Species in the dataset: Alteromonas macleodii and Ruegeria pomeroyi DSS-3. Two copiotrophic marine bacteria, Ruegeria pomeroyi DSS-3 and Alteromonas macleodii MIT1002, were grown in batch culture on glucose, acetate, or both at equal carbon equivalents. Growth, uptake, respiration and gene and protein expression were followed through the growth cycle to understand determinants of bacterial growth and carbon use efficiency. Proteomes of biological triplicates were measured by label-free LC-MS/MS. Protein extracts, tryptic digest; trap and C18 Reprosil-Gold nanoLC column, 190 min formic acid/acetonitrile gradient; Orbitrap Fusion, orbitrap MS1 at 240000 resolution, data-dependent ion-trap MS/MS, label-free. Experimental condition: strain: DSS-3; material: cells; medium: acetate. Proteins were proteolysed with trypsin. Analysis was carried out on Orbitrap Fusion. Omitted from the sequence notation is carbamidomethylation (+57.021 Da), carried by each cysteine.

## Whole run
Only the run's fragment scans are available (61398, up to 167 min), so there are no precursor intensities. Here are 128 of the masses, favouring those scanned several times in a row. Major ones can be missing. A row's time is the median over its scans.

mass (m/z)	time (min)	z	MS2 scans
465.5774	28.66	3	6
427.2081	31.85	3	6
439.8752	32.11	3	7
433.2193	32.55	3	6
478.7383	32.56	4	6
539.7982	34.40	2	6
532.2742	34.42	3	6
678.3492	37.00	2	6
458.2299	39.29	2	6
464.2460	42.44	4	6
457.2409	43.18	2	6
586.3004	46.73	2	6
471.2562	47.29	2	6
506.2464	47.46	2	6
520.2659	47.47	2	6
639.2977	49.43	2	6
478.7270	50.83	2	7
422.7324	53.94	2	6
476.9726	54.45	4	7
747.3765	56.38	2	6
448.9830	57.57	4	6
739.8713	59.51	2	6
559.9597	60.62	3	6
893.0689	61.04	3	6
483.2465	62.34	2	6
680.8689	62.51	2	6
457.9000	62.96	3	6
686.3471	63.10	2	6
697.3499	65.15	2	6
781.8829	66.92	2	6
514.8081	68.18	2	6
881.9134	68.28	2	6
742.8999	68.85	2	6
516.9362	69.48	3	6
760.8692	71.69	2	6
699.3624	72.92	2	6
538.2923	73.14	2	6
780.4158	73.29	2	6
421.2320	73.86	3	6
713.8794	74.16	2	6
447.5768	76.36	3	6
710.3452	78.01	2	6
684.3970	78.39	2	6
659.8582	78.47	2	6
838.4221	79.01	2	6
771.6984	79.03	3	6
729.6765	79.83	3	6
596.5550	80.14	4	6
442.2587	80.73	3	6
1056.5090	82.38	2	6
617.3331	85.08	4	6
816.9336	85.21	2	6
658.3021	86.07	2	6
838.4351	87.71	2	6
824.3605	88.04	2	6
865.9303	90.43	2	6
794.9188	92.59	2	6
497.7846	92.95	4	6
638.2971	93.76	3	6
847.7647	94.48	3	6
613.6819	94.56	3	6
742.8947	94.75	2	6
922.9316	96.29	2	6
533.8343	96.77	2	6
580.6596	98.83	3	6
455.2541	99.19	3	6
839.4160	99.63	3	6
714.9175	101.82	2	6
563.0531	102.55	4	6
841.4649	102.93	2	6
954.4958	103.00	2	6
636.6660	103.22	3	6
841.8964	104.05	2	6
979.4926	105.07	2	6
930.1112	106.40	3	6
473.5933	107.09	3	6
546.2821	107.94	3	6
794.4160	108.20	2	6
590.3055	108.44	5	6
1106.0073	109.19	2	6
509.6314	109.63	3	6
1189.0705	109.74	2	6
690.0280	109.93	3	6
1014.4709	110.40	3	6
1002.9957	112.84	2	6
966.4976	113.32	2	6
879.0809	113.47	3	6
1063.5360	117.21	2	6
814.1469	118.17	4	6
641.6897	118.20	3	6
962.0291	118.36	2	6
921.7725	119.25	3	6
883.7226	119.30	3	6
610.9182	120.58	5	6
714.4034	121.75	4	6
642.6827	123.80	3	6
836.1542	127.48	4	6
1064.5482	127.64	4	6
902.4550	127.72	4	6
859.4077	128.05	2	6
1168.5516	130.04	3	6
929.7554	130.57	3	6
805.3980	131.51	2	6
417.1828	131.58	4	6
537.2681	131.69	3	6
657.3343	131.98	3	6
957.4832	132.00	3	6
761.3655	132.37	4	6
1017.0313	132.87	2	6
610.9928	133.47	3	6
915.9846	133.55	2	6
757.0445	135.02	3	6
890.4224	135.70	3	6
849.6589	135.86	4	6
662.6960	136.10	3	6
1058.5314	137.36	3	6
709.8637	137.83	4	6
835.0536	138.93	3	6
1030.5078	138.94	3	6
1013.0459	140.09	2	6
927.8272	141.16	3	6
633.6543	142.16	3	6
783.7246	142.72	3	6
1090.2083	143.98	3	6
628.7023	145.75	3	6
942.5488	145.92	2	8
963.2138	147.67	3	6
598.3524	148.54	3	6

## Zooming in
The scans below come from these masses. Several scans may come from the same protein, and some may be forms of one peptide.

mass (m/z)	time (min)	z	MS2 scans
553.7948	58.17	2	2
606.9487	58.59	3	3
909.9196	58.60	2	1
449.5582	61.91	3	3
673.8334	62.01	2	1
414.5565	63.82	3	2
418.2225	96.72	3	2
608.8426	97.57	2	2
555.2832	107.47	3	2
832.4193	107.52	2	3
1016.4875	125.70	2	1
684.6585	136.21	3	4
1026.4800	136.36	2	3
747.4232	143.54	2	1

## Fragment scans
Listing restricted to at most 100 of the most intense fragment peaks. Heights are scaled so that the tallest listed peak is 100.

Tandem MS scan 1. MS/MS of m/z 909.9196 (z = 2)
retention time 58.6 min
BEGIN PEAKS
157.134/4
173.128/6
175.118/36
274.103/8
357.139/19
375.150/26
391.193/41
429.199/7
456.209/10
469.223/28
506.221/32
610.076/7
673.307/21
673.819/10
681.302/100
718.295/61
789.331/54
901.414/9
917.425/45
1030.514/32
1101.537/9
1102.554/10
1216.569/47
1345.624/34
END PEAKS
Assignments: [(175.118, "y1 +R"), (391.193, "y3 +SE"), (506.221, "y4 +D"), (718.295, "y6 +PD"), (917.425, "y8 +KA"), (1216.569, "y11 +GEI"), (1345.624, "y12 +E"), (673.307, "y12^2+"), (274.103, "b3 +TGD"), (375.150, "b4 +T"), (789.331, "b8"), (1030.514, "b10 +IK"), (1101.537, "b11 +A"), (357.139, "b4-H2O"), (456.209, "b5-H2O"), (901.414, "parent-NH3^2+"), (429.199, "internal EGEI")]
Rank 1: TGDTVEGEIKAPDDSER (confidence 99%)

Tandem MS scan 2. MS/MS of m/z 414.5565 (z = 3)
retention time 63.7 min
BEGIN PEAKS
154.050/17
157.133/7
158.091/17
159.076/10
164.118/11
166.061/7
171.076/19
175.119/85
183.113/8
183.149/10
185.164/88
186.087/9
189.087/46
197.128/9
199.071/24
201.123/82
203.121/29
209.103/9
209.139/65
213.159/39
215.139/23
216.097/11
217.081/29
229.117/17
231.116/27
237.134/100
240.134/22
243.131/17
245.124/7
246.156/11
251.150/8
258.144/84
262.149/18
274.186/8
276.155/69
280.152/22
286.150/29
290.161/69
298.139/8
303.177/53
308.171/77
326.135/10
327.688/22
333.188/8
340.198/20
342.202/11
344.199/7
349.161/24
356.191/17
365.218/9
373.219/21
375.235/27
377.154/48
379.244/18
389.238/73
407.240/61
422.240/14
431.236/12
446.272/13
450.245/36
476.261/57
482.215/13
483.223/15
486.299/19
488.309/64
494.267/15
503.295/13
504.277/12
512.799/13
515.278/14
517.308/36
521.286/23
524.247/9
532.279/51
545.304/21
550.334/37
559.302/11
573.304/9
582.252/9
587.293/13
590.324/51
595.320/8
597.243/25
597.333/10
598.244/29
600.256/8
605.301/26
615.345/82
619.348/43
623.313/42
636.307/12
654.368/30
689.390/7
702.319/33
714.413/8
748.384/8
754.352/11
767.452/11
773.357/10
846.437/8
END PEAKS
Assignments: [(276.155, "y2 +EK"), (389.238, "y3 +I"), (488.309, "y4 +V"), (619.348, "y5 +M"), (748.384, "y6 +E"), (237.134, "b2 +HV"), (308.171, "b3 +A"), (407.240, "b4 +V"), (494.267, "b5 +S"), (623.313, "b6 +E"), (754.352, "b7 +M"), (258.144, "y2-H2O"), (290.161, "b3-H2O"), (476.261, "b5-H2O"), (605.301, "b6-H2O"), (209.139, "a2"), (379.244, "a4"), (595.320, "a6"), (344.199, "internal MVI")]
Rank 1: HVAVSEMVIEK (confidence 99%)
Apparently also in the isolation window: LVELPTR [z=2] - y1 175.119, b2 213.159, b3 342.202, y3 373.219, y4 486.299, y5 615.345, y6 714.413

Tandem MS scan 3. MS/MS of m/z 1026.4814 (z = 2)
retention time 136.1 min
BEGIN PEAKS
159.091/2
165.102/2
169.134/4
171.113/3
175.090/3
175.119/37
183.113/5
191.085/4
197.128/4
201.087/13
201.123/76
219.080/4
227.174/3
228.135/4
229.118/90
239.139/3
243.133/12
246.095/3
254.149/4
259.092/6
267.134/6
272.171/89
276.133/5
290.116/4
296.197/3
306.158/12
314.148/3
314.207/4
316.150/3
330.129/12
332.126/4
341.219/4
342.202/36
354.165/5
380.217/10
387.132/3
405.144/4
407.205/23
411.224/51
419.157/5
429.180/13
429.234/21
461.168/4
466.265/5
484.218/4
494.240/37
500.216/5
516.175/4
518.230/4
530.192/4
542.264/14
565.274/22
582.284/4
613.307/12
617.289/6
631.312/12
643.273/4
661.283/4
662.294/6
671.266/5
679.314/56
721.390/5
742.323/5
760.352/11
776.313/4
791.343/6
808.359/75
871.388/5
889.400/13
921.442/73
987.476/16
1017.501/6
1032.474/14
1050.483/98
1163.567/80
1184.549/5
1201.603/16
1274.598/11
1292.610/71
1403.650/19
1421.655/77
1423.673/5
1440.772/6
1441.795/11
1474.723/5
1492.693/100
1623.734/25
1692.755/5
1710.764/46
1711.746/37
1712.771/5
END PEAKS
Assignments: [(175.119, "y1 +R"), (306.158, "y2 +M"), (407.205, "y3 +T"), (494.240, "y4 +S"), (565.274, "y5 +A"), (679.314, "y6 +N"), (808.359, "y7 +E"), (921.442, "y8 +I"), (1050.483, "y9 +E"), (1163.567, "y10 +L"), (582.284, "y10^2+"), (1292.610, "y11 +E"), (1421.655, "y12 +E"), (1492.693, "y13 +A"), (1623.734, "y14 +M"), (1710.764, "y15 +S"), (229.118, "b2 +DL"), (342.202, "b3 +L"), (429.234, "b4 +S"), (631.312, "b6 +MA"), (760.352, "b7 +E"), (889.400, "b8 +E"), (662.294, "y6-NH3"), (1032.474, "y9-H2O"), (1274.598, "y11-H2O"), (1403.650, "y12-H2O"), (1692.755, "y15-H2O"), (411.224, "b4-H2O"), (542.264, "b5-H2O"), (613.307, "b6-H2O"), (871.388, "b8-H2O"), (201.123, "a2"), (314.207, "a3"), (191.085, "internal SM-CO"), (201.087, "internal AE"), (219.080, "internal SM"), (227.174, "internal LL"), (243.133, "internal EL"), (259.092, "internal EE"), (290.116, "internal SMA"), (330.129, "internal AEE"), (332.126, "internal MAE"), (419.157, "internal SMAE"), (461.168, "internal MAEE")]
Rank 1: DLLSMAEELEIENASTMR (confidence 99%)

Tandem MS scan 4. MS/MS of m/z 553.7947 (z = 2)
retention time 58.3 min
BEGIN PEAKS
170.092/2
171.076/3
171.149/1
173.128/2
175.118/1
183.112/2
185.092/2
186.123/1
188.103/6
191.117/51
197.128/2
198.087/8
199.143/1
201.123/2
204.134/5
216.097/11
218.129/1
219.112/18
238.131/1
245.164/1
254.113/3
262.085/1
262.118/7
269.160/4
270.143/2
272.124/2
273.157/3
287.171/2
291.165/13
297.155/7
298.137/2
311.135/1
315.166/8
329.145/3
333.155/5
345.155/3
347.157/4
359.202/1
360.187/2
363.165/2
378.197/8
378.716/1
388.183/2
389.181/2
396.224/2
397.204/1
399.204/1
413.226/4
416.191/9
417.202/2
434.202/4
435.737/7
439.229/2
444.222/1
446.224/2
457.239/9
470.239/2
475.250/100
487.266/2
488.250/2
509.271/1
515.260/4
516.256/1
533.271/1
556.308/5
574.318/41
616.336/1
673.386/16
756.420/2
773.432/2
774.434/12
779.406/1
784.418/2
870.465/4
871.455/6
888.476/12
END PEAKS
Assignments: [(204.134, "y2 +GK"), (291.165, "y3 +S"), (378.197, "y4 +S"), (475.250, "y5 +P"), (238.131, "y5^2+"), (574.318, "y6 +V"), (673.386, "y7 +V"), (774.434, "y8 +T"), (888.476, "y9 +N"), (219.112, "b2 +AF"), (333.155, "b3 +N"), (434.202, "b4 +T"), (533.271, "b5 +V"), (186.123, "y2-H2O"), (273.157, "y3-H2O"), (360.187, "y4-H2O"), (457.239, "y5-H2O"), (556.308, "y6-H2O"), (756.420, "y8-H2O"), (378.716, "y8-H2O^2+"), (870.465, "y9-H2O"), (871.455, "y9-NH3"), (435.737, "y9-H2O^2+"), (509.271, "y10-H2O^2+"), (416.191, "b4-H2O"), (515.260, "b5-H2O"), (191.117, "a2"), (171.149, "internal VV-CO"), (173.128, "internal TV-CO"), (183.112, "internal TV-H2O"), (185.092, "internal PS"), (188.103, "internal NT-CO"), (197.128, "internal VP"), (198.087, "internal NT-H2O"), (199.143, "internal VV"), (201.123, "internal TV"), (216.097, "internal NT"), (254.113, "internal PSS-H2O"), (262.118, "internal FN"), (272.124, "internal PSS"), (297.155, "internal NTV-H2O"), (315.166, "internal NTV"), (329.145, "internal PSSG"), (345.155, "internal FNT-H2O"), (363.165, "internal FNT")]
Rank 1: AFNTVVPSSGK (confidence 99%)

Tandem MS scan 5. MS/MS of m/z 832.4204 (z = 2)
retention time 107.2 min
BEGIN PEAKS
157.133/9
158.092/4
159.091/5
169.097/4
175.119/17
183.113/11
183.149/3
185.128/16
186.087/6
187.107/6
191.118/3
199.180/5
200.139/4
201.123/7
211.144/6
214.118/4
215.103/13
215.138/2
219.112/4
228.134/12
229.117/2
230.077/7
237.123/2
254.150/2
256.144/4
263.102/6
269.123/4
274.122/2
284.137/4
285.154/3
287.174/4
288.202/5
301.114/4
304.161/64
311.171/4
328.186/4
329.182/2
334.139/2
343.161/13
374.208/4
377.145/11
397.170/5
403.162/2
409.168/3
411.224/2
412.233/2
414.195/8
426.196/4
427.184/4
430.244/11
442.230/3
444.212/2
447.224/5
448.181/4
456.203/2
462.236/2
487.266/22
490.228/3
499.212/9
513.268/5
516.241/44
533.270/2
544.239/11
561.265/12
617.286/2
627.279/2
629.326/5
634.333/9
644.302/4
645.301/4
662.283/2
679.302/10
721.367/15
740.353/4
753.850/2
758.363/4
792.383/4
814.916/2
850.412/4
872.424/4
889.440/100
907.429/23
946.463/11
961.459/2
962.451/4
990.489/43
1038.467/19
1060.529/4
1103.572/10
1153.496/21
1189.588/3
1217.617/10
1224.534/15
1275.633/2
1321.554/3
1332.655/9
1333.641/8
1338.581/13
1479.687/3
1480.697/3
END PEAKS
Assignments: [(175.119, "y1 +R"), (304.161, "y2 +E"), (516.241, "y4 +PD"), (679.302, "y5 +Y"), (792.383, "y6 +L"), (889.440, "y7 +P"), (990.489, "y8 +T"), (1103.572, "y9 +L"), (1217.617, "y10 +N"), (1332.655, "y11 +D"), (740.353, "y12^2+ +F"), (185.128, "b2 +IA"), (447.224, "b4 +FD"), (561.265, "b5 +N"), (158.092, "y1-NH3"), (499.212, "y4-NH3"), (662.283, "y5-NH3"), (872.424, "y7-NH3"), (544.239, "b5-NH3"), (758.363, "b7-NH3"), (157.133, "a2"), (533.270, "a5"), (183.149, "internal PL-CO"), (191.118, "internal AF-CO"), (200.139, "internal NL-CO"), (211.144, "internal PL"), (215.138, "internal LT"), (219.112, "internal AF"), (228.134, "internal NL"), (230.077, "internal DN"), (263.102, "internal FD"), (311.171, "internal NLT-H2O"), (329.182, "internal NLT"), (334.139, "internal AFD"), (343.161, "internal DNL"), (374.208, "internal PLY"), (377.145, "internal FDN"), (448.181, "internal AFDN"), (490.228, "internal FDNL")]
Rank 1: IAFDNLTPLYPDER (confidence 99%)
Apparently also in the isolation window: VDLNADMGESFGPWK [z=2] - b2 215.103, b3 328.186, y3 430.244, b4 442.230, y4 487.266, b5 513.268, y5 634.333, y6 721.367, y7 850.412, y8 907.429, y9 1038.467, y10 1153.496, y11 1224.534, y12 1338.581

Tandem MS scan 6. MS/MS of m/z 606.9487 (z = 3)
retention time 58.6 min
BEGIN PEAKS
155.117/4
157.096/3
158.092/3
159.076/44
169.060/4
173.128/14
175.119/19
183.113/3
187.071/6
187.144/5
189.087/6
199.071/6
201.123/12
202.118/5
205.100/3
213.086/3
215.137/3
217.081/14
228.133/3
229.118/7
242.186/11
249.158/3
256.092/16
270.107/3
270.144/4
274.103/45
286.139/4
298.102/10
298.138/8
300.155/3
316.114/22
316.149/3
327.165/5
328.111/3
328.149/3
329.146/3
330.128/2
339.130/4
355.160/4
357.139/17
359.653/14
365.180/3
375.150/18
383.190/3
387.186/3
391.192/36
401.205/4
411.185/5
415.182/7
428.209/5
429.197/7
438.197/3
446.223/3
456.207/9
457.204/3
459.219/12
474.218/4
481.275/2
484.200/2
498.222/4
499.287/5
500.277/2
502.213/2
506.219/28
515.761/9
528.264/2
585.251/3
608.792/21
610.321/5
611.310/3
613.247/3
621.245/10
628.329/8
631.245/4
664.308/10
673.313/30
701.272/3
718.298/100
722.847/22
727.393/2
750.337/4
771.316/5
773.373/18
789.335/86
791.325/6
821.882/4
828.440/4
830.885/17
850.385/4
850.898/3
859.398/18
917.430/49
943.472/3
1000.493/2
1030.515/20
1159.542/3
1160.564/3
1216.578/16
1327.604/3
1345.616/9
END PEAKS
The same neutral mass as scan 1, at another charge and at about the same time. Recurring here: that scan's y1, y3, y4, y6, y8, y11, y12 and y12^2+.
Assignments: [(175.119, "y1 +R"), (391.192, "y3 +SE"), (506.219, "y4 +D"), (621.245, "y5 +D"), (718.298, "y6 +P"), (359.653, "y6^2+"), (917.430, "y8 +KA"), (459.219, "y8^2+"), (1216.578, "y11 +GEI"), (608.792, "y11^2+"), (1345.616, "y12 +E"), (673.313, "y12^2+"), (722.847, "y13^2+ +V"), (773.373, "y14^2+ +T"), (830.885, "y15^2+ +D"), (859.398, "y16^2+ +G"), (159.076, "b2 +TG"), (274.103, "b3 +D"), (375.150, "b4 +T"), (474.218, "b5 +V"), (158.092, "y1-NH3"), (701.272, "y6-NH3"), (1327.604, "y12-H2O"), (664.308, "y12-H2O^2+"), (821.882, "y15-H2O^2+"), (850.385, "y16-H2O^2+"), (256.092, "b3-H2O"), (357.139, "b4-H2O"), (456.207, "b5-H2O"), (585.251, "b6-H2O"), (771.316, "b8-H2O"), (446.223, "a5"), (169.060, "internal EG-H2O"), (173.128, "internal TV-CO"), (183.113, "internal TV-H2O"), (187.071, "internal EG"), (189.087, "internal DT-CO"), (199.071, "internal DT-H2O"), (201.123, "internal TV"), (213.086, "internal PD"), (217.081, "internal DT"), (229.118, "internal VE"), (242.186, "internal IK"), (286.139, "internal VEG"), (298.102, "internal EGE-H2O"), (298.138, "internal DTV-H2O"), (300.155, "internal GEI"), (316.114, "internal EGE"), (316.149, "internal DTV"), (328.111, "internal PDD"), (387.186, "internal TVEG"), (415.182, "internal VEGE"), (429.197, "internal EGEI")]
Rank 1: TGDTVEGEIKAPDDSER (confidence 99%)

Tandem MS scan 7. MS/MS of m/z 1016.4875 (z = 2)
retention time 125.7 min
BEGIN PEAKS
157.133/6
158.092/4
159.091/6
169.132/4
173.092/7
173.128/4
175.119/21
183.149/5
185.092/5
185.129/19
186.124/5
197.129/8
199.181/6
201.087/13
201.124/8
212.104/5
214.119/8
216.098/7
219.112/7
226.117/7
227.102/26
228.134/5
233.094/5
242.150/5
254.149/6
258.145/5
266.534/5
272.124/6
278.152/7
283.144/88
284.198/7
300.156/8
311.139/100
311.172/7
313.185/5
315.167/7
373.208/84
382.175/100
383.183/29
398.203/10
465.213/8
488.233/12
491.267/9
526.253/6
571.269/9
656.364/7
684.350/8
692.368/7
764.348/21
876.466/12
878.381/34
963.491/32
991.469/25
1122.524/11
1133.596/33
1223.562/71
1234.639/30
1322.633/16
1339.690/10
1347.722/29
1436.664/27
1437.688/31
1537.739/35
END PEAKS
Assignments: [(373.208, "y3 +PEK"), (488.233, "y4 +D"), (764.348, "y6 +FE"), (878.381, "y7 +N"), (991.469, "y8 +I"), (1122.524, "y9 +M"), (1223.562, "y10 +T"), (1322.633, "y11 +V"), (1436.664, "y12 +N"), (1537.739, "y13 +T"), (311.139, "b2 +YF"), (382.175, "b3 +A"), (258.145, "y2-H2O"), (283.144, "a2"), (173.128, "internal VT-CO"), (186.124, "internal NV-CO"), (201.124, "internal VT"), (214.119, "internal NV"), (216.098, "internal TN"), (219.112, "internal FA"), (227.102, "internal PE"), (228.134, "internal IN"), (233.094, "internal TM"), (315.167, "internal TNV")]
Rank 1: YFALTNVTMINFEDPEK (confidence 99%)
Apparently also in the isolation window: LAAEEGILTGISGGASLAAAMK [z=2] - b2 185.129, y2 278.152, y5 491.267, b6 571.269, y10 876.466, y11 963.491, y13 1133.596, y14 1234.639, y15 1347.722

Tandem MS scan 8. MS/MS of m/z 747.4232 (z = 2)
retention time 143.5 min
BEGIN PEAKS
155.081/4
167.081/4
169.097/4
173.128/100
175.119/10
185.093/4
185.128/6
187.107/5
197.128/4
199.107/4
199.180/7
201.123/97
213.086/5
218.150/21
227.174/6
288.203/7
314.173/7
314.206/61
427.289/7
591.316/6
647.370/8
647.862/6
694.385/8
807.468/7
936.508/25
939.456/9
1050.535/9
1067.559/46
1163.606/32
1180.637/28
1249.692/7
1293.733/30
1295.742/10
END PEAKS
Assignments: [(175.119, "y1 +R"), (1067.559, "y9"), (1180.637, "y10 +L"), (1293.733, "y11 +I"), (647.370, "y11^2+"), (201.123, "b2 +TV"), (314.206, "b3 +I"), (427.289, "b4 +L"), (1050.535, "y9-NH3"), (1163.606, "y10-NH3"), (173.128, "a2"), (185.128, "internal IA"), (199.180, "internal IL-CO"), (227.174, "internal IL")]
Rank 1: TVILQNIAHSIER (confidence 90%)

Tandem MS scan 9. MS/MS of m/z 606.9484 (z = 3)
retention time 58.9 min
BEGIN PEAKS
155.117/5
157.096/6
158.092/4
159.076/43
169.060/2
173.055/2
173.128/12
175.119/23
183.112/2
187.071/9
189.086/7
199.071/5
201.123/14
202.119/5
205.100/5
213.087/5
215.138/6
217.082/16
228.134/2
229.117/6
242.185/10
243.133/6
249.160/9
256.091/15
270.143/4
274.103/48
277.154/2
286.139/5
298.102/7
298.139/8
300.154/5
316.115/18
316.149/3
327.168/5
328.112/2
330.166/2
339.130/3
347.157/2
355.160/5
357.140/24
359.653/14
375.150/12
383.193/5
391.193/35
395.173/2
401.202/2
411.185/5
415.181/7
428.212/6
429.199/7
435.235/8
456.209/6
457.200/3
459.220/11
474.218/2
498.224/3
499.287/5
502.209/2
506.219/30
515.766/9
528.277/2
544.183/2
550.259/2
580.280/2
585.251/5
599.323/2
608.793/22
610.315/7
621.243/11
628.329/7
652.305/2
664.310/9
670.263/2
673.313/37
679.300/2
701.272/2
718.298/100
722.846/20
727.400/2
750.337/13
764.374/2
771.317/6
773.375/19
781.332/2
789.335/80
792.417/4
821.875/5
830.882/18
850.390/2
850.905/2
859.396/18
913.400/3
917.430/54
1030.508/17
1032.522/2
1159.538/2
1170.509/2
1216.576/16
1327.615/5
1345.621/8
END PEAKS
Same precursor as scan 6 and at about the same time. Recurring here: scan 6's y11, y11^2+, y12, y12^2+, y13^2+, y14^2+, y15^2+ and y16^2+.
Assignments: [(175.119, "y1 +R"), (391.193, "y3 +SE"), (506.219, "y4 +D"), (621.243, "y5 +D"), (718.298, "y6 +P"), (359.653, "y6^2+"), (395.173, "y7^2+ +A"), (917.430, "y8 +K"), (459.220, "y8^2+"), (580.280, "y10^2+ +EI"), (1216.576, "y11 +G"), (608.793, "y11^2+"), (1345.621, "y12 +E"), (673.313, "y12^2+"), (722.846, "y13^2+ +V"), (773.375, "y14^2+ +T"), (830.882, "y15^2+ +D"), (859.396, "y16^2+ +G"), (159.076, "b2 +TG"), (274.103, "b3 +D"), (375.150, "b4 +T"), (474.218, "b5 +V"), (1030.508, "b10"), (158.092, "y1-NH3"), (701.272, "y6-NH3"), (1327.615, "y12-H2O"), (664.310, "y12-H2O^2+"), (764.374, "y14-H2O^2+"), (821.875, "y15-H2O^2+"), (850.390, "y16-H2O^2+"), (256.091, "b3-H2O"), (357.140, "b4-H2O"), (456.209, "b5-H2O"), (585.251, "b6-H2O"), (771.317, "b8-H2O"), (347.157, "a4"), (169.060, "internal EG-H2O"), (173.055, "internal GD"), (173.128, "internal TV-CO"), (183.112, "internal TV-H2O"), (187.071, "internal EG"), (189.086, "internal DT-CO"), (199.071, "internal DT-H2O"), (201.123, "internal TV"), (213.087, "internal PD"), (215.138, "internal EI-CO"), (217.082, "internal DT"), (229.117, "internal VE"), (242.185, "internal IK"), (243.133, "internal EI"), (286.139, "internal VEG"), (298.102, "internal EGE-H2O"), (298.139, "internal DTV-H2O"), (300.154, "internal GEI"), (316.115, "internal EGE"), (316.149, "internal DTV"), (328.112, "internal PDD"), (330.166, "internal TVE"), (415.181, "internal VEGE"), (429.199, "internal EGEI")]
Rank 1: TGDTVEGEIKAPDDSER (confidence 99%)

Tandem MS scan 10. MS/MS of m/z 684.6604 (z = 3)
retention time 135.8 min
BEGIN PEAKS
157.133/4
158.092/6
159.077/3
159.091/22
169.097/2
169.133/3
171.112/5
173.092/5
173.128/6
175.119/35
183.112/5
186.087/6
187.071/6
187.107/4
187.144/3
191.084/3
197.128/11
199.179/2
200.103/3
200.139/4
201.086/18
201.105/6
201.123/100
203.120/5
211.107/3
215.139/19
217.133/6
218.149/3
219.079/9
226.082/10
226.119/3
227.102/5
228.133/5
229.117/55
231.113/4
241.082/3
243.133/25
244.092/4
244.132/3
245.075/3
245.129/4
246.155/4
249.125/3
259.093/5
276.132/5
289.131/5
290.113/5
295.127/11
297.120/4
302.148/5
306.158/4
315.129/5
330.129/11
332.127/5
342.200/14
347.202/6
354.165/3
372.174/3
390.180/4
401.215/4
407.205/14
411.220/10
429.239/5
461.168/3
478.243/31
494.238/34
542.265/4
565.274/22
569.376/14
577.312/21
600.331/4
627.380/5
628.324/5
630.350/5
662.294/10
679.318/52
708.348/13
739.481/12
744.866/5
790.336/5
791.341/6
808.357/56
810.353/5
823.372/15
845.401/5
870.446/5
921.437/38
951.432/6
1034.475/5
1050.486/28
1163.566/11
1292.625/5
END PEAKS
Same neutral mass as scan 3, in a different charge state and at about the same time. Recurring here: that scan's y4, y5, y6, y7, y8, y9, y10 and y11.
Assignments: [(175.119, "y1 +R"), (306.158, "y2 +M"), (407.205, "y3 +T"), (494.238, "y4 +S"), (565.274, "y5 +A"), (679.318, "y6 +N"), (808.357, "y7 +E"), (921.437, "y8 +I"), (1050.486, "y9 +E"), (1163.566, "y10 +L"), (1292.625, "y11 +E"), (229.117, "b2 +DL"), (342.200, "b3 +L"), (429.239, "b4 +S"), (158.092, "y1-NH3"), (289.131, "y2-NH3"), (390.180, "y3-NH3"), (662.294, "y6-NH3"), (791.341, "y7-NH3"), (211.107, "b2-H2O"), (411.220, "b4-H2O"), (542.265, "b5-H2O"), (201.123, "a2"), (159.077, "internal AS"), (173.092, "internal AE-CO"), (186.087, "internal NA"), (191.084, "internal SM-CO"), (201.086, "internal AE"), (215.139, "internal EL-CO"), (219.079, "internal SM"), (226.082, "internal EN-H2O"), (241.082, "internal EE-H2O"), (243.133, "internal EL"), (244.092, "internal EN"), (259.093, "internal EE"), (290.113, "internal SMA"), (297.120, "internal ENA-H2O"), (315.129, "internal ENA"), (330.129, "internal AEE"), (332.127, "internal MAE"), (354.165, "internal EEL-H2O"), (372.174, "internal EEL"), (461.168, "internal MAEE")]
Rank 1: DLLSMAEELEIENASTMR (confidence 99%)

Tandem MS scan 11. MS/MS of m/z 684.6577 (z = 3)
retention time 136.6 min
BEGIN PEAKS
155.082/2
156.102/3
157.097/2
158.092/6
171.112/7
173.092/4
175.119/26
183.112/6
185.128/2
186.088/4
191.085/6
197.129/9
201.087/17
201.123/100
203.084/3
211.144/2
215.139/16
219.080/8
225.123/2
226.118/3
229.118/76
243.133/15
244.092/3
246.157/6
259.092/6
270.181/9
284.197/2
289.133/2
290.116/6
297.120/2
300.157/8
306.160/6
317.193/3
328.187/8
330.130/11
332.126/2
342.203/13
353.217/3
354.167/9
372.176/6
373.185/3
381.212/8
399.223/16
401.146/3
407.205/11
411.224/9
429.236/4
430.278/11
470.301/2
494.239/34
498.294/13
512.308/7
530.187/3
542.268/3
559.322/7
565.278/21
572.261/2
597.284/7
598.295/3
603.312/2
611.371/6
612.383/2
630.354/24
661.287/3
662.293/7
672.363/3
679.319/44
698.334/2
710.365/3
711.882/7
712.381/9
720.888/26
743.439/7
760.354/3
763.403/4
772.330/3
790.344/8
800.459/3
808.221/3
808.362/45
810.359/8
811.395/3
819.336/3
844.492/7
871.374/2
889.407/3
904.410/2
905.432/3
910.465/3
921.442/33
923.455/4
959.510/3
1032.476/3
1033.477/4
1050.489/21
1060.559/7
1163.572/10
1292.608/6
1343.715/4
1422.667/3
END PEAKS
Same neutral mass as scan 3, in a different charge state and at about the same time. The peaks in common include that scan's y4, y5, y6, y7, y8, y9, y10 and y11.
Assignments: [(175.119, "y1 +R"), (306.160, "y2 +M"), (407.205, "y3 +T"), (494.239, "y4 +S"), (565.278, "y5 +A"), (679.319, "y6 +N"), (808.362, "y7 +E"), (921.442, "y8 +I"), (1050.489, "y9 +E"), (1163.572, "y10 +L"), (1292.608, "y11 +E"), (229.118, "b2 +DL"), (342.203, "b3 +L"), (429.236, "b4 +S"), (760.354, "b7 +MAE"), (158.092, "y1-NH3"), (289.133, "y2-NH3"), (662.293, "y6-NH3"), (790.344, "y7-H2O"), (904.410, "y8-NH3"), (1032.476, "y9-H2O"), (411.224, "b4-H2O"), (542.268, "b5-H2O"), (201.123, "a2"), (173.092, "internal AE-CO"), (186.088, "internal NA"), (191.085, "internal SM-CO"), (201.087, "internal AE"), (203.084, "internal MA"), (215.139, "internal EL-CO"), (219.080, "internal SM"), (225.123, "internal EL-H2O"), (243.133, "internal EL"), (244.092, "internal EN"), (259.092, "internal EE"), (290.116, "internal SMA"), (330.130, "internal AEE"), (332.126, "internal MAE"), (354.167, "internal EEL-H2O"), (372.176, "internal EEL"), (1033.477, "y9-H2O 13C")]
Rank 1: DLLSMAEELEIENASTMR (confidence 99%)
Apparently also in the isolation window: VEVAVIPPSVTDTLAELAAR [z=3] - y2 246.157, y3 317.193, b3 328.187, b4 399.223, y4 430.278, b5 498.294, y5 559.322, y6 630.354, y7 743.439, y8 844.492, y9 959.510, y10 1060.559, y13 1343.715

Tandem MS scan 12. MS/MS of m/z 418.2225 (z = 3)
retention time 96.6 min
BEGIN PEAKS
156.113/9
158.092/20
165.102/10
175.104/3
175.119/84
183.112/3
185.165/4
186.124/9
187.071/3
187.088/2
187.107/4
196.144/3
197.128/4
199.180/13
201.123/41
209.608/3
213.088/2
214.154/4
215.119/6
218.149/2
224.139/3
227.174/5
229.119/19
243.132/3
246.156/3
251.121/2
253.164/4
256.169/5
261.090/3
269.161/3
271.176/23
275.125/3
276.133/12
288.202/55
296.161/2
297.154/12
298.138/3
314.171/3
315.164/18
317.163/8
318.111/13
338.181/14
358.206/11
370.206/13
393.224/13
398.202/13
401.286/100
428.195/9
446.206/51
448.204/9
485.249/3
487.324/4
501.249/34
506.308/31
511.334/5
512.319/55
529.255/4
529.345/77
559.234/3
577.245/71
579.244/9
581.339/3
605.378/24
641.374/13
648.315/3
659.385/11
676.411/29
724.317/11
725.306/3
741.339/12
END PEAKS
Assignments: [(175.119, "y1 +R"), (288.202, "y2 +L"), (401.286, "y3 +I"), (529.345, "y4 +Q"), (676.411, "y5 +F"), (186.124, "b2 +KG"), (315.164, "b3 +E"), (446.206, "b4 +M"), (577.245, "b5 +M"), (724.317, "b6 +F"), (158.092, "y1-NH3"), (271.176, "y2-NH3"), (511.334, "y4-H2O"), (512.319, "y4-NH3"), (659.385, "y5-NH3"), (297.154, "b3-H2O"), (298.138, "b3-NH3"), (428.195, "b4-H2O"), (559.234, "b5-H2O"), (187.071, "internal GE"), (199.180, "internal IL-CO"), (227.174, "internal IL"), (261.090, "internal EM"), (276.133, "internal FQ"), (318.111, "internal GEM")]
Rank 1: KGEMMFQILR (confidence 99%)

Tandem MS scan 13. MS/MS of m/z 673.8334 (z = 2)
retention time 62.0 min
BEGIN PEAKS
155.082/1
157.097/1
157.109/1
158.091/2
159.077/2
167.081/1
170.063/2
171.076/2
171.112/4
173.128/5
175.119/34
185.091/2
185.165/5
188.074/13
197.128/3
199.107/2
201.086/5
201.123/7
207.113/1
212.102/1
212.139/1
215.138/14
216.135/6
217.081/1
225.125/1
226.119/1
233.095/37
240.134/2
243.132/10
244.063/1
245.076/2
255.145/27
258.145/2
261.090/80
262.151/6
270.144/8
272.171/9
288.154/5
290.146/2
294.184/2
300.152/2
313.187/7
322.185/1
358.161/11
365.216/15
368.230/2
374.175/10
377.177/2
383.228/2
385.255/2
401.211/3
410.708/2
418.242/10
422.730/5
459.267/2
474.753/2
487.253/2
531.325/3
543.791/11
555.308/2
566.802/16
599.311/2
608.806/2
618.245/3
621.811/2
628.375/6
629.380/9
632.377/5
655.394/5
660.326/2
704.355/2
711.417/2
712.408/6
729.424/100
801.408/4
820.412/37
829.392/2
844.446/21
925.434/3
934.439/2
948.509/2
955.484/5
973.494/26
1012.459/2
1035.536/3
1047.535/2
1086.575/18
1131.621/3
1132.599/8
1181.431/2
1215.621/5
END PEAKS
Assignments: [(175.119, "y1 +R"), (290.146, "y2 +D"), (418.242, "y3 +K"), (531.325, "y4 +I"), (632.377, "y5 +T"), (729.424, "y6 +P"), (365.216, "y6^2+"), (844.446, "y7 +D"), (422.730, "y7^2+"), (973.494, "y8 +E"), (487.253, "y8^2+"), (1086.575, "y9 +I"), (543.791, "y9^2+"), (1215.621, "y10 +E"), (261.090, "b2 +ME"), (374.175, "b3 +I"), (618.245, "b5 +ED"), (157.109, "y1-H2O"), (158.091, "y1-NH3"), (401.211, "y3-NH3"), (711.417, "y6-H2O"), (955.484, "y8-H2O"), (599.311, "y10-H2O^2+"), (233.095, "a2"), (171.112, "internal PT-CO"), (197.128, "internal TI-H2O"), (199.107, "internal PT"), (215.138, "internal TI"), (217.081, "internal ED-CO"), (225.125, "internal EI-H2O"), (243.132, "internal EI"), (245.076, "internal ED"), (358.161, "internal IED")]
Rank 1: MEIEDPTIKDR (confidence 99%)

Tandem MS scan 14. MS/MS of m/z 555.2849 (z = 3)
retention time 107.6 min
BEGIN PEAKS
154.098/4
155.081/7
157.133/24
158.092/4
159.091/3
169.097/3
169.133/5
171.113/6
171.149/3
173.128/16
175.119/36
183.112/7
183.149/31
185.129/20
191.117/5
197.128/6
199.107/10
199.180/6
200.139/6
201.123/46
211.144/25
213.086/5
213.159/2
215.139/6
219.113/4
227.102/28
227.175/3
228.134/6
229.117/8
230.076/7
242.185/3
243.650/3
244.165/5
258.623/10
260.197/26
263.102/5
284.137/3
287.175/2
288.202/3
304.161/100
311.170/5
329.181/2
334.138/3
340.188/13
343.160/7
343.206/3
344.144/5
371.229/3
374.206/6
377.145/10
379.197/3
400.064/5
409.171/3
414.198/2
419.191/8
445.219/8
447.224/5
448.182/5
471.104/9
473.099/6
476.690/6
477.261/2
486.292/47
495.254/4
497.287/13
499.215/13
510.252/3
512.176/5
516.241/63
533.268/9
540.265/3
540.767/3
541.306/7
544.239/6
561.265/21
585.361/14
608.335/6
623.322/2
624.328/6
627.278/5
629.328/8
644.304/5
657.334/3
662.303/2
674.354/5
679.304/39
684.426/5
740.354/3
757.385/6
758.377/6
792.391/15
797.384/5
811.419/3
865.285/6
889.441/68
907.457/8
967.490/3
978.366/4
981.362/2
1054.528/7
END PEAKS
Same neutral mass as scan 5, in a different charge state and at about the same time. The peaks in common include scan 5's b5, y1, y2, y4, y5, y6, y7 and y12^2+.
Assignments: [(175.119, "y1 +R"), (304.161, "y2 +E"), (419.191, "y3 +D"), (516.241, "y4 +P"), (258.623, "y4^2+"), (679.304, "y5 +Y"), (792.391, "y6 +L"), (889.441, "y7 +P"), (445.219, "y7^2+"), (740.354, "y12^2+"), (185.129, "b2 +IA"), (447.224, "b4 +FD"), (561.265, "b5 +N"), (674.354, "b6 +L"), (158.092, "y1-NH3"), (499.215, "y4-NH3"), (544.239, "b5-NH3"), (757.385, "b7-H2O"), (758.377, "b7-NH3"), (157.133, "a2"), (533.268, "a5"), (171.113, "internal TP-CO"), (183.149, "internal PL-CO"), (191.117, "internal AF-CO"), (197.128, "internal LT-H2O"), (199.107, "internal TP"), (200.139, "internal NL-CO"), (211.144, "internal PL"), (213.086, "internal PD"), (215.139, "internal LT"), (219.113, "internal AF"), (228.134, "internal NL"), (230.076, "internal DN"), (263.102, "internal FD"), (311.170, "internal NLT-H2O"), (329.181, "internal NLT"), (334.138, "internal AFD"), (343.160, "internal DNL"), (374.206, "internal PLY"), (377.145, "internal FDN"), (448.182, "internal AFDN")]
Rank 1: IAFDNLTPLYPDER (confidence 90%)

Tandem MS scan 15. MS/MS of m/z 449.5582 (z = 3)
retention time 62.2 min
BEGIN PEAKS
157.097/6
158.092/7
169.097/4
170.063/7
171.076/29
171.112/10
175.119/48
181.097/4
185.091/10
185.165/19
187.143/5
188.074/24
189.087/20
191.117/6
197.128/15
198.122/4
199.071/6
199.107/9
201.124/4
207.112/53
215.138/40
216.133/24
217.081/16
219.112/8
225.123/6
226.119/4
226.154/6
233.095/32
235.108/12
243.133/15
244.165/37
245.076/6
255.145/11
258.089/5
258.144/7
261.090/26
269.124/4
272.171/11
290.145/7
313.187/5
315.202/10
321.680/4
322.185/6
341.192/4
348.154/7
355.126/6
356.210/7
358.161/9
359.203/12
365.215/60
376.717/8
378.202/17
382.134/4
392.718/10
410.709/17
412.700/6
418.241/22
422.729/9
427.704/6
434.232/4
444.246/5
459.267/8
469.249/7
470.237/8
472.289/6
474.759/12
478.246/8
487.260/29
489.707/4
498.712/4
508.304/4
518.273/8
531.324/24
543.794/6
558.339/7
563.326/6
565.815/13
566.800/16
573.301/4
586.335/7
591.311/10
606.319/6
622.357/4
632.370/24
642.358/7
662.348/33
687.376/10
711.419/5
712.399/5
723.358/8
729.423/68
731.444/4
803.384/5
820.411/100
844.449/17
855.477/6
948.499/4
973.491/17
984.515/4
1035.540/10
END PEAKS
The same neutral mass as scan 13, in a different charge state and at about the same time. The peaks in common include that scan's y4, y5, y6, y6^2+, y7, y7^2+, y8 and y9^2+.
Assignments: [(175.119, "y1 +R"), (290.145, "y2 +D"), (418.241, "y3 +K"), (531.324, "y4 +I"), (632.370, "y5 +T"), (729.423, "y6 +P"), (365.215, "y6^2+"), (844.449, "y7 +D"), (422.729, "y7^2+"), (973.491, "y8 +E"), (543.794, "y9^2+ +I"), (261.090, "b2 +ME"), (158.092, "y1-NH3"), (711.419, "y6-H2O"), (712.399, "y6-NH3"), (356.210, "y6-H2O^2+"), (478.246, "y8-H2O^2+"), (233.095, "a2"), (358.161, "internal IED")]
Rank 1: MEIEDPTIKDR (confidence 99%)
Apparently also in the isolation window: AYAFEAPK [z=2] - b2 235.108, y2 244.165, y3 315.202, y4 444.246, y5 591.311, y6 662.348

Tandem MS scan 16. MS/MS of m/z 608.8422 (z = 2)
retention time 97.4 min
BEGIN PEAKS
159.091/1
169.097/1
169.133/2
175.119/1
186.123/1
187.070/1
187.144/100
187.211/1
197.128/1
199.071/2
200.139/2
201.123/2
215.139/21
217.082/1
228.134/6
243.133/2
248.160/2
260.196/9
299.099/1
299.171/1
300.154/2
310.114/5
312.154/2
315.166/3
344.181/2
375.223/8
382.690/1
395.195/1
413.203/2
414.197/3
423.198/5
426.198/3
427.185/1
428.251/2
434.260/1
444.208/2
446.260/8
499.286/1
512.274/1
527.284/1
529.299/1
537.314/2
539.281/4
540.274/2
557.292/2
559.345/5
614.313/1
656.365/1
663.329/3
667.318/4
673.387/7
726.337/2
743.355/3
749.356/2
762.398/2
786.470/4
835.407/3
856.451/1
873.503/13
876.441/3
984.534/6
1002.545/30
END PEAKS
Assignments: [(260.196, "y2 +LK"), (375.223, "y3 +D"), (446.260, "y4 +A"), (559.345, "y5 +L"), (673.387, "y6 +N"), (786.470, "y7 +L"), (873.503, "y8 +S"), (1002.545, "y9 +E"), (215.139, "b2 +TI"), (344.181, "b3 +E"), (428.251, "y4-H2O"), (656.365, "y6-NH3"), (984.534, "y9-H2O"), (197.128, "b2-H2O"), (413.203, "b4-H2O"), (187.144, "a2"), (187.070, "internal AD"), (199.071, "internal ES-H2O"), (200.139, "internal LN-CO"), (201.123, "internal SL"), (217.082, "internal ES"), (228.134, "internal LN"), (243.133, "internal IE"), (299.171, "internal NLA"), (300.154, "internal LAD"), (315.166, "internal SLN"), (414.197, "internal NLAD"), (444.208, "internal ESLN")]
Rank 1: TIESLNLADLK (confidence 99%)
Apparently also in the isolation window: DGHLPFPAINVNDSVTK [z=3] - y2 248.160, b3 310.114, b4 423.198, y4 434.260, y6 663.329, b6 667.318, y7 762.398, b8 835.407, y8 876.441

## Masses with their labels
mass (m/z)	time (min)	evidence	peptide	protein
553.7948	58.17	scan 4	AFNTVVPSSGK	rho
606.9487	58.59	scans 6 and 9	TGDTVEGEIKAPDDSER	rho
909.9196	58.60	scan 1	TGDTVEGEIKAPDDSER	rho
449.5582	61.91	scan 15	MEIEDPTIKDR	rho
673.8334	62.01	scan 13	MEIEDPTIKDR	rho
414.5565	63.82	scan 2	HVAVSEMVIEK	rho
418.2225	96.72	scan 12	KGEMMFQILR	rho
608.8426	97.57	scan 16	TIESLNLADLK	rho
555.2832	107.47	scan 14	IAFDNLTPLYPDER	rho
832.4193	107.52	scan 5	IAFDNLTPLYPDER	rho
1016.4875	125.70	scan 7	YFALTNVTMINFEDPEK	rho
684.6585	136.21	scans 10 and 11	DLLSMAEELEIENASTMR	rho
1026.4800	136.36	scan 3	DLLSMAEELEIENASTMR	rho
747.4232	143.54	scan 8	TVILQNIAHSIER	rho

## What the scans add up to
- Scans 1, 2, 3, 4, 5, 6, 7, 8, 9, 10, 11, 12, 13, 14, 15 and 16: 10 peptides of Transcription termination factor Rho (rho, Q5LLM8). These scans cover residues 2-12, 18-45, 98-131, 136-149, 152-162, 190-202, 244-254 and 278-288 of its 423 residues.